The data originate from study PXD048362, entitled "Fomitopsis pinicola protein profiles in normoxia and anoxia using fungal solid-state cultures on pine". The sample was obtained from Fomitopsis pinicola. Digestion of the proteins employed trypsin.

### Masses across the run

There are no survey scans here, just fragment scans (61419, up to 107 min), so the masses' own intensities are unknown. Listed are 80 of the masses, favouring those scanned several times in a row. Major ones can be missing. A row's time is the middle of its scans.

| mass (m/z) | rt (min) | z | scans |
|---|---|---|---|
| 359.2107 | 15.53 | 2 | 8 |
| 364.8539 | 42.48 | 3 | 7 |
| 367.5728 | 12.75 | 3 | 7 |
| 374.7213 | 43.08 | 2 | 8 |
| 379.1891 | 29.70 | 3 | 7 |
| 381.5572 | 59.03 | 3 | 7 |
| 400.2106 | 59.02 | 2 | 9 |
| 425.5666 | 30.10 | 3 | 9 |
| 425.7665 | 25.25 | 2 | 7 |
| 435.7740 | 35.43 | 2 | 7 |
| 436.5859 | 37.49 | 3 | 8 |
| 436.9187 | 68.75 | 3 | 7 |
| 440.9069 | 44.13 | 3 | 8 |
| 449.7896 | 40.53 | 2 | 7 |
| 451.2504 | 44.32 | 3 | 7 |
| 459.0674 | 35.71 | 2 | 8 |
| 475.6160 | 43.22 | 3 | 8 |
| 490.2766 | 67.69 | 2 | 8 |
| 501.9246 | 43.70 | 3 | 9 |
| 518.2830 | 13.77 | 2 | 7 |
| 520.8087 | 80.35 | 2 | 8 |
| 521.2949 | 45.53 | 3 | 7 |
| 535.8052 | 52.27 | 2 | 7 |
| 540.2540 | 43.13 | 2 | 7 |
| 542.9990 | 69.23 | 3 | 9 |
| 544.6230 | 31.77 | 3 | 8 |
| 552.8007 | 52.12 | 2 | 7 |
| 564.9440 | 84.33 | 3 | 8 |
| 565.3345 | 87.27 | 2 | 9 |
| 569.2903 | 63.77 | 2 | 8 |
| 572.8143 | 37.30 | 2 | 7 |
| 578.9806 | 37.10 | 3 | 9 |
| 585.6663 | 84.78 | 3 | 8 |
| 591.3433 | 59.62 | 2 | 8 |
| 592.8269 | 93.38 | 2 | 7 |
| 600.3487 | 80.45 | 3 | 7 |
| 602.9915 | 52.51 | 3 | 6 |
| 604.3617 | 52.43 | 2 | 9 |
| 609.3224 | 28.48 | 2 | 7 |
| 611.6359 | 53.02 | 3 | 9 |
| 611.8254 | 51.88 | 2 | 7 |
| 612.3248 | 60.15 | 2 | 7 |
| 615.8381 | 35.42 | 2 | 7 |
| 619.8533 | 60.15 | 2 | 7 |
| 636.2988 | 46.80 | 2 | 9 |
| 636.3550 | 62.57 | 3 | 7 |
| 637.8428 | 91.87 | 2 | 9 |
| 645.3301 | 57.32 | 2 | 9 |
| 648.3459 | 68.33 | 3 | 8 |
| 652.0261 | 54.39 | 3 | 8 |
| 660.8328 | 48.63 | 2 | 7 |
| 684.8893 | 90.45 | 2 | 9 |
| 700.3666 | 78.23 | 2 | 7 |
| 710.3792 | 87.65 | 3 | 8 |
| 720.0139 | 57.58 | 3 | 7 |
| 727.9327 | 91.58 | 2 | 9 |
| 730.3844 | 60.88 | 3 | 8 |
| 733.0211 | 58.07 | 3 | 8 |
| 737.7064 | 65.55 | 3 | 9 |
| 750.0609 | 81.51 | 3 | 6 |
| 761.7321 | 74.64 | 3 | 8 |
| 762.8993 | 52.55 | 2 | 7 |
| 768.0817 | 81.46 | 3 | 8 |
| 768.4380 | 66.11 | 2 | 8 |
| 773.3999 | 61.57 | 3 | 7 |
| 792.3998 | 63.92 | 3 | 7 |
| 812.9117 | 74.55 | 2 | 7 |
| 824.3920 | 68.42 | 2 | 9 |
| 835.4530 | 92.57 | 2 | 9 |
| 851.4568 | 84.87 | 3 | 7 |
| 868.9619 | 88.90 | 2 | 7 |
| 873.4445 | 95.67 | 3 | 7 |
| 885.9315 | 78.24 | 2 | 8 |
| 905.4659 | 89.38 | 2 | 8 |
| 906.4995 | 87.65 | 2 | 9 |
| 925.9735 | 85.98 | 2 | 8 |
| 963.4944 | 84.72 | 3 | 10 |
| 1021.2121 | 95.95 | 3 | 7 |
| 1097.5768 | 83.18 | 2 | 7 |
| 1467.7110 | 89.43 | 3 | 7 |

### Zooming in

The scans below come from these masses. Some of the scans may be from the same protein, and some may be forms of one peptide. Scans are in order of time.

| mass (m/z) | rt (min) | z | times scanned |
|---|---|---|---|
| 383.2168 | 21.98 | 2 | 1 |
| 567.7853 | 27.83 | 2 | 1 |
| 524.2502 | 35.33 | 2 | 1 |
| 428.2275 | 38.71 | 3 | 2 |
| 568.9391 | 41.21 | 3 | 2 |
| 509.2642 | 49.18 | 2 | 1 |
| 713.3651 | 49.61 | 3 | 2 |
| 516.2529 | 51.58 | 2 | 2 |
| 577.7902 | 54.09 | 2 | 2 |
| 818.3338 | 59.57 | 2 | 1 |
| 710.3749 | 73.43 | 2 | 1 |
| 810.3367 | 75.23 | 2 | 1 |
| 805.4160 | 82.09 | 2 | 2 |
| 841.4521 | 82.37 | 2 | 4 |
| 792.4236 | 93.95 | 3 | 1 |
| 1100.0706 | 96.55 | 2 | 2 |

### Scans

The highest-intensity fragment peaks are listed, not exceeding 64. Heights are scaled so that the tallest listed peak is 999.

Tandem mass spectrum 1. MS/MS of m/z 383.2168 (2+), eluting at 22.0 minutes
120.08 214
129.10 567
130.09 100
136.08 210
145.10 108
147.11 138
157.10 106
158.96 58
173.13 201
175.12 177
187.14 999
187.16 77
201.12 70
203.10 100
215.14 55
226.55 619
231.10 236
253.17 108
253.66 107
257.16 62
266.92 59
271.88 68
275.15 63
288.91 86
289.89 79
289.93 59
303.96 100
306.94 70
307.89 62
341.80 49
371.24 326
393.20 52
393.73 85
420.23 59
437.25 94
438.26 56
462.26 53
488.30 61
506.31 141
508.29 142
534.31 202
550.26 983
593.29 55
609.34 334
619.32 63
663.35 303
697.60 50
Identified fragments:
| m/z | ion |
|---|---|
| 129.10 | a2 |
| 609.34 | y5 |
| 136.08 | imm Y |
| 175.12 | y1 |
| 508.29 | y4 |
| 157.10 | b2 |
| 437.25 | y3 |
| 257.16 | y2-NH3 |
| 420.23 | y3-NH3 |
Interpretation: GVTAYVR (confidence 70%)

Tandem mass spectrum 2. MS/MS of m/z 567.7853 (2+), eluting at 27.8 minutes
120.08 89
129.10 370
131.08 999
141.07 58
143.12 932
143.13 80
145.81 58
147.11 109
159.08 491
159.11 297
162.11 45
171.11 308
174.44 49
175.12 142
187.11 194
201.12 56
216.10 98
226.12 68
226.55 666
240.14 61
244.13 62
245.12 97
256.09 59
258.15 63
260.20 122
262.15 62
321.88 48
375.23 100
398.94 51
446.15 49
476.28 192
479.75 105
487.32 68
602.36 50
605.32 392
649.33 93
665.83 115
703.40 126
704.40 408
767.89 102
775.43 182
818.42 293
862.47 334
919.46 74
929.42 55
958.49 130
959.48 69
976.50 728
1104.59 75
Identified fragments:
| m/z | ion |
|---|---|
| 131.08 | a2 |
| 976.50 | y9 |
| 159.08 | b2 |
| 129.10 | y1-H2O |
| 818.42 | y7 |
| 958.49 | y9-H2O |
| 703.40 | y6 |
| 260.20 | y2 |
| 147.11 | y1 |
| 479.75 | y9-H2O(2+) |
| 216.10 | b3 |
| 919.46 | y8 |
| 959.48 | y9-NH3 |
| 487.32 | y4 |
| 141.07 | b2-H2O |
| 602.36 | y5 |
| 446.15 | internal DTDN |
Interpretation: SAGTDTDNILK (confidence 99%)

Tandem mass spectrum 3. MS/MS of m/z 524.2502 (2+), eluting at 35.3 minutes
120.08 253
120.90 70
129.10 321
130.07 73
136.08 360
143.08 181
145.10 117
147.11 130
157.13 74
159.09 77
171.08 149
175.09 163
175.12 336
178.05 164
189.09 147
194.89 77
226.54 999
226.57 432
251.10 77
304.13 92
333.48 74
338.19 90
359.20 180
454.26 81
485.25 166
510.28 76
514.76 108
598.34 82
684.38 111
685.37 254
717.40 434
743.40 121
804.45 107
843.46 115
Identified fragments:
| m/z | ion |
|---|---|
| 136.08 | imm Y |
| 175.12 | y1 |
| 685.37 | y5 |
| 120.08 | imm F |
| 485.25 | y3 |
| 338.19 | y2 |
| 598.34 | y4 |
Interpretation: AGSM(+15.99)SIFYR (confidence 99%)

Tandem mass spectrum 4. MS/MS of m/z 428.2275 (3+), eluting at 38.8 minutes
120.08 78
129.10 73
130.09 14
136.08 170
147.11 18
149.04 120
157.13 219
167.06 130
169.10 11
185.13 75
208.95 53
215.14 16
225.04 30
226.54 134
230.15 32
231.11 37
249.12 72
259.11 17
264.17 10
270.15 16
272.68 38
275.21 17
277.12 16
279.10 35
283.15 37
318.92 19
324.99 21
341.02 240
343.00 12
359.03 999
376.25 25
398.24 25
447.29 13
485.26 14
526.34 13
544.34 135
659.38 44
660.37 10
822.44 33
Identified fragments:
| m/z | ion |
|---|---|
| 157.13 | a2 |
| 136.08 | imm Y |
| 544.34 | y5 |
| 120.08 | imm F |
| 185.13 | b2 |
| 129.10 | y1-H2O |
| 659.38 | y6 |
| 272.68 | y5(2+) |
| 822.44 | y7 |
| 376.25 | y3 |
| 398.24 | internal PATK |
| 147.11 | y1 |
| 275.21 | y2 |
| 270.15 | internal PAT |
| 485.26 | y8(2+) |
| 130.09 | y1-NH3 |
| 447.29 | y4 |
| 526.34 | y5-H2O |
Interpretation: ALEFYDPATKK (confidence 99%)

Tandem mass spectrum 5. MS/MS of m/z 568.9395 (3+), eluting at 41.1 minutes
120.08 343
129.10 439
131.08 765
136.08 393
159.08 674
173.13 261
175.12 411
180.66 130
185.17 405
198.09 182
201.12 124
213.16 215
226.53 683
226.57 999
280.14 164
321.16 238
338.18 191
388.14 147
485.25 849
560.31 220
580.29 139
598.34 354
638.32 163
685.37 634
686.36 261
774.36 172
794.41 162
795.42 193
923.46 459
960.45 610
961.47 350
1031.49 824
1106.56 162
Relative to scan 3, the neutral mass is about 657.31 Da heavier. Recurring here: that scan's y1, y2, y3, y4 and y5.
Identified fragments:
| m/z | ion |
|---|---|
| 485.25 | y3 |
| 1031.49 | y9 |
| 131.08 | a2 |
| 159.08 | b2 |
| 685.37 | y5 |
| 960.45 | y8 |
| 175.12 | y1 |
| 136.08 | imm Y |
| 598.34 | y4 |
| 120.08 | imm F |
| 173.13 | internal SI-CO |
| 321.16 | y2-NH3 |
| 338.18 | y2 |
| 198.09 | b3-H2O |
| 580.29 | y10(2+) |
| 201.12 | internal SI |
Interpretation: ASGTNDKAGSMSIFYR (confidence 99%)

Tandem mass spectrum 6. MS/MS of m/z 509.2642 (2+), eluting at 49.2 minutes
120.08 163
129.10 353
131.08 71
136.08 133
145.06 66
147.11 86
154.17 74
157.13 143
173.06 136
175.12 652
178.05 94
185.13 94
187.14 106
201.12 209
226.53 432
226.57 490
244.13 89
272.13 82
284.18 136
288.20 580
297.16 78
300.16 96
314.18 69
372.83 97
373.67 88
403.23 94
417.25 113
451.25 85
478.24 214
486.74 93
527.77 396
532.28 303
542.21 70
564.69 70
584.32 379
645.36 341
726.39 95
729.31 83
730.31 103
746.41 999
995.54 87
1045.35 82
Identified fragments:
| m/z | ion |
|---|---|
| 746.41 | y6 |
| 175.12 | y1 |
| 288.20 | y2 |
| 645.36 | y5 |
| 532.28 | y4 |
| 201.12 | internal VT |
| 173.06 | b2 |
| 417.25 | y3 |
| 730.31 | b7 |
| 244.13 | a3 |
| 272.13 | b3 |
| 314.18 | y5-H2O(2+) |
| 145.06 | a2 |
Interpretation: DGVTLDEIR (confidence 99%)

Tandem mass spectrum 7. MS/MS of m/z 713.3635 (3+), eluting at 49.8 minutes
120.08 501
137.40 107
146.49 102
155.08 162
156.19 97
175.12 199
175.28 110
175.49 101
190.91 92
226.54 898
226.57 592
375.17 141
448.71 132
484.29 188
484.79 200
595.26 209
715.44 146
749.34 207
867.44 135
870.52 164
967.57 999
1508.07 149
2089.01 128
Identified fragments:
| m/z | ion |
|---|---|
| 967.57 | y9 |
| 120.08 | imm F |
| 595.26 | b7 |
| 749.34 | b9 |
| 484.79 | y9(2+) 13C |
| 175.12 | y1 |
| 484.29 | y9(2+) |
| 870.52 | y8 |
| 155.08 | internal PG |
| 375.17 | b9(2+) |
| 448.71 | b10(2+) |
Interpretation: GGGHTANPGFSSTPGVQIALNR (confidence 90%)

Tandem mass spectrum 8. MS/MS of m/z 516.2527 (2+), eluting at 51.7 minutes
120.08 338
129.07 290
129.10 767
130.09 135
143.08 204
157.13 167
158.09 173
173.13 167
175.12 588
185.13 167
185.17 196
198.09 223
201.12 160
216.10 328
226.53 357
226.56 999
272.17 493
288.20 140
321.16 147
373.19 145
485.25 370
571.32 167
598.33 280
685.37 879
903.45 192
Relative to scan 3, the neutral mass is about 15.99 Da lighter. The peaks in common include that scan's y1, y3, y4 and y5.
Identified fragments:
| m/z | ion |
|---|---|
| 685.37 | y5 |
| 175.12 | y1 |
| 485.25 | y3 |
| 120.08 | imm F |
| 216.10 | b3 |
| 129.07 | b2 |
| 598.33 | y4 |
| 198.09 | b3-H2O |
| 903.45 | y7 |
| 158.09 | y1-NH3 |
| 173.13 | internal SI-CO |
| 201.12 | internal SI |
| 321.16 | y2-NH3 |
Interpretation: AGSMSIFYR (confidence 99%)

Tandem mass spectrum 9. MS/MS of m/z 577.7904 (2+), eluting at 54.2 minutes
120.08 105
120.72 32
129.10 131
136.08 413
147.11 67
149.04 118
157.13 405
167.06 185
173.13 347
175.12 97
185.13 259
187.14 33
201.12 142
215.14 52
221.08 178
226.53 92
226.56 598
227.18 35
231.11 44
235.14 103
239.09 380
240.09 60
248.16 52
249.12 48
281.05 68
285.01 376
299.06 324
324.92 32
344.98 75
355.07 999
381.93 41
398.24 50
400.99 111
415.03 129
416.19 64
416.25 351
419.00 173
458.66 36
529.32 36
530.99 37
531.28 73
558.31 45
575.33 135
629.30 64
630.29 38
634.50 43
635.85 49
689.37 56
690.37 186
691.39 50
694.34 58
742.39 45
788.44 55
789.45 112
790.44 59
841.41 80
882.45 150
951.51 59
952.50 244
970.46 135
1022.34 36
Relative to scan 4, the neutral mass is about 128.09 Da lighter. Recurring here: scan 4's b2 and y1. Moved by the same mass: that scan's y3 to 248.16 (y2 here), y5 to 416.25 (y4 here), y6 to 531.28 (y5 here), y7 to 694.34 (y6 here).
Identified fragments:
| m/z | ion |
|---|---|
| 136.08 | imm Y |
| 157.13 | a2 |
| 416.25 | y4 |
| 185.13 | b2 |
| 970.46 | y8 |
| 129.10 | y1-H2O |
| 120.08 | imm F |
| 841.41 | y7 |
| 531.28 | y5 |
| 147.11 | y1 |
| 694.34 | y6 |
| 248.16 | y2 |
| 398.24 | y4-H2O |
Interpretation: ALEFYDPATK (confidence 99%)
Likely co-fragmented peptide: SIYVNPGFVR, charge 2, m/z 576.31; its peaks: y1 175.12, b2 201.12, y5 575.33, y6 689.37, y7 788.44, y8 951.51

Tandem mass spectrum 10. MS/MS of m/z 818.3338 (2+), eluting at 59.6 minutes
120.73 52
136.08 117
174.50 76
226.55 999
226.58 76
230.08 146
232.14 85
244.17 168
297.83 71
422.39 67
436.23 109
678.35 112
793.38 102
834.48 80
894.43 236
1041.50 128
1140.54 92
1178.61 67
Identified fragments:
| m/z | ion |
|---|---|
| 894.43 | y8 |
| 136.08 | imm Y |
| 678.35 | y6 |
| 436.23 | y4 |
| 793.38 | y7 |
| 232.14 | y2 |
Interpretation: DSNDYM(+15.99)TDELGFGR (confidence 90%)

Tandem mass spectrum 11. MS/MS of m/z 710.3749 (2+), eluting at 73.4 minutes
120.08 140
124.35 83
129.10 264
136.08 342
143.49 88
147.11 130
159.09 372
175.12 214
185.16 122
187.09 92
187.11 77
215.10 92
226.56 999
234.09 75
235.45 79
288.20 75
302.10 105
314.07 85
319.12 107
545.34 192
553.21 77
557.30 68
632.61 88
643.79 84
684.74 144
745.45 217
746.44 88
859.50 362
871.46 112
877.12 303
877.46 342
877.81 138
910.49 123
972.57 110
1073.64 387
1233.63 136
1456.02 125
Identified fragments:
| m/z | ion |
|---|---|
| 1073.64 | y10 |
| 159.09 | imm W |
| 859.50 | y8 |
| 745.45 | y7 |
| 175.12 | y1 |
| 545.34 | y5 |
| 972.57 | y9 |
| 319.12 | a2 |
| 288.20 | y2 |
Interpretation: WC(+57.02)TLNSITGVIR (confidence 99%)

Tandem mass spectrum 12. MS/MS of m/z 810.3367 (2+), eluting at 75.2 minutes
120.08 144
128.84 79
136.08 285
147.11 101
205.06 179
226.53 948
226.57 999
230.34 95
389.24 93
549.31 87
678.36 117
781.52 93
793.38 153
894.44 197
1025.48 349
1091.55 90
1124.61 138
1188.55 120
Compared with scan 10, this peptide measures about 15.99 Da lighter. The peaks in common include that scan's y6, y7 and y8.
Identified fragments:
| m/z | ion |
|---|---|
| 1025.48 | y9 |
| 136.08 | imm Y |
| 894.44 | y8 |
| 793.38 | y7 |
| 120.08 | imm F |
| 1188.55 | y10 |
| 678.36 | y6 |
| 549.31 | y5 |
Interpretation: DSNDYMTDELGFGR (confidence 90%)

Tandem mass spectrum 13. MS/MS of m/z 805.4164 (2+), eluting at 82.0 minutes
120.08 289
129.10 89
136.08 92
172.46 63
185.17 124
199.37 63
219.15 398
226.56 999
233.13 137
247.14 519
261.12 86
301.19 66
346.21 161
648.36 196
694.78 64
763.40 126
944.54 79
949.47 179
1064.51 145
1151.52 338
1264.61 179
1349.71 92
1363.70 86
Identified fragments:
| m/z | ion |
|---|---|
| 247.14 | b2 |
| 219.15 | a2 |
| 1151.52 | y10 |
| 120.08 | imm F |
| 648.36 | y6 |
| 1264.61 | y11 |
| 949.47 | y8 |
| 346.21 | b3 |
| 1064.51 | y9 |
| 763.40 | y7 |
| 1363.70 | y12 |
Interpretation: FVVLSDWDGTITTR (confidence 99%)

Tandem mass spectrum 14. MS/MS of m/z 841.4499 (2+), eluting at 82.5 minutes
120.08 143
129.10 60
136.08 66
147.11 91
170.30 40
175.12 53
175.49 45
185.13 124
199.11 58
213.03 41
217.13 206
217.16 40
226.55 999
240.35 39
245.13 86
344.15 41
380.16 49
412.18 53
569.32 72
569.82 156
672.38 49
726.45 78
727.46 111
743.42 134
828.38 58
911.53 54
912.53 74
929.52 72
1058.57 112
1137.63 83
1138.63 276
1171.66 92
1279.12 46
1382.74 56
Identified fragments:
| m/z | ion |
|---|---|
| 120.08 | imm F |
| 743.42 | y8 |
| 1058.57 | y11 |
| 1171.66 | y12 |
| 929.52 | y10 |
| 136.08 | imm Y |
| 175.12 | y1 |
| 380.16 | b3-H2O |
| 672.38 | y7 |
Interpretation: YSFLLESVAAGGQIAR (confidence 90%)

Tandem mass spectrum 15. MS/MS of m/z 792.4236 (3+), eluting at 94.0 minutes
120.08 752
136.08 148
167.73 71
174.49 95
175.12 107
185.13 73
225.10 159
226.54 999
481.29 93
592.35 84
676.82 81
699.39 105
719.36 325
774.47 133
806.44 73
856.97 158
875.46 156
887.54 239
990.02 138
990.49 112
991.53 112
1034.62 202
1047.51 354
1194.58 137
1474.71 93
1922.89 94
Identified fragments:
| m/z | ion |
|---|---|
| 120.08 | imm F |
| 1047.51 | y11 |
| 719.36 | y7 |
| 887.54 | b8 |
| 1034.62 | b9 |
| 875.46 | y9 |
| 1194.58 | y12 |
| 774.47 | b7 |
| 990.49 | y10 |
| 175.12 | y1 |
| 481.29 | b4 |
Interpretation: RLPNPPVIFFFGDGVSDISAAR (confidence 90%)

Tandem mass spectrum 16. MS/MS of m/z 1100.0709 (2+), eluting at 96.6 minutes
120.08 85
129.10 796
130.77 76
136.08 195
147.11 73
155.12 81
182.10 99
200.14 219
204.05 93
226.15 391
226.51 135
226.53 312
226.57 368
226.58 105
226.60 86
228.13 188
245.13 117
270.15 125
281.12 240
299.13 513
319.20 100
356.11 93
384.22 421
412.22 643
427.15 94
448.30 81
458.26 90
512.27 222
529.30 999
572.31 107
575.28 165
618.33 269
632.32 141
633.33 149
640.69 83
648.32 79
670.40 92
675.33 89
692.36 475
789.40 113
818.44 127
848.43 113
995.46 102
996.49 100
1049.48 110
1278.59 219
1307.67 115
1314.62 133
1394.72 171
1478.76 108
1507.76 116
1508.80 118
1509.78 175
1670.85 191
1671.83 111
Identified fragments:
| m/z | ion |
|---|---|
| 529.30 | y5 |
| 299.13 | internal PSN |
| 692.36 | y6 |
| 281.12 | internal PSN-H2O |
| 512.27 | y5-NH3 |
| 136.08 | imm Y |
| 1670.85 | b14 |
| 818.44 | b7 |
| 1507.76 | b13 |
| 1307.67 | y11-NH3 |
| 572.31 | b5 |
| 458.26 | b4 |
| 675.33 | y6-NH3 |
| 120.08 | imm F |
Interpretation: SIKENFVGLENYLYPSNLV (confidence 45%); alternatively SIKENFVGLENYIYPSNLV (confidence 45%)
I/L variants: identical fragment masses.

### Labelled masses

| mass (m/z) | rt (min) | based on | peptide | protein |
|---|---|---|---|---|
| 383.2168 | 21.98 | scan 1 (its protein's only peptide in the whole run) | GVTAYVR (uncertain) | Uncharacterized protein (S8FPI7), if the peptide is right (rests on one peptide) |
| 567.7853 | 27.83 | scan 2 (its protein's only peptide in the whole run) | SAGTDTDNILK | YjgF-like protein (S8DTE7) (rests on one peptide) |
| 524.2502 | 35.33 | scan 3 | AGSM(+15.99)SIFYR | Multifunctional fusion protein (S8E819) |
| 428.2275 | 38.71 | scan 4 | ALEFYDPATKK | Dipeptidyl peptidase 3 (A0A165PES1) |
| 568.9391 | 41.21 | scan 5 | ASGTNDKAGSMSIFYR | Multifunctional fusion protein (S8E819) |
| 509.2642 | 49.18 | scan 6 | DGVTLDEIR | Serine/threonine-protein phosphatase (S8DXJ3) |
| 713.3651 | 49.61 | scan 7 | GGGHTANPGFSSTPGVQIALNR | FAD-binding PCMH-type domain-containing protein (S8E0Q3) |
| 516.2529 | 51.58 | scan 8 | AGSMSIFYR | Multifunctional fusion protein (S8E819) |
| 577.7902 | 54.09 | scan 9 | ALEFYDPATK | Dipeptidyl peptidase 3 (A0A165PES1) |
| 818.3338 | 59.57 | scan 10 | DSNDYM(+15.99)TDELGFGR | Uncharacterized protein (S8EC81) |
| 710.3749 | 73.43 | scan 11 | WC(+57.02)TLNSITGVIR | Serine/threonine-protein phosphatase (S8DXJ3) |
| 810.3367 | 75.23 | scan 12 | DSNDYMTDELGFGR | Uncharacterized protein (S8EC81) |
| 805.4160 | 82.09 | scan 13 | FVVLSDWDGTITTR | Uncharacterized protein (S8EC81) |
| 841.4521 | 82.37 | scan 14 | YSFLLESVAAGGQIAR | anthranilate synthase (S8FXJ1) |
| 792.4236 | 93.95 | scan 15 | RLPNPPVIFFFGDGVSDISAAR | Uncharacterized protein (S8EC81) |
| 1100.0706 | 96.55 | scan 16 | SIKENFVGLENYLYPSNLV (I or L uncertain) | Multifunctional fusion protein (S8E819) |

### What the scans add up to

- Scans 3, 5, 8 and 16: 3 peptides of Multifunctional fusion protein (FOMPIDRAFT_1060130, S8E819, Fomitopsis schrenkii). These scans cover residues 508-523 and 529-547 of its 547 residues.
- Scans 4 and 9: 2 peptides of Dipeptidyl peptidase 3 (DAEQUDRAFT_728150, A0A165PES1, Daedalea quercina). These scans cover residues 545-555 of its 693 residues.
- Scans 6 and 11: 2 peptides of Serine/threonine-protein phosphatase (FOMPIDRAFT_1166237, S8DXJ3, Fomitopsis schrenkii). These scans cover residues 296-304 and 352-363 of its 436 residues.
- Scans 10, 12, 13 and 15: 3 peptides of Uncharacterized protein (FOMPIDRAFT_1022985, S8EC81, Fomitopsis schrenkii). These scans cover residues 22-49 and 181-202 of its 262 residues.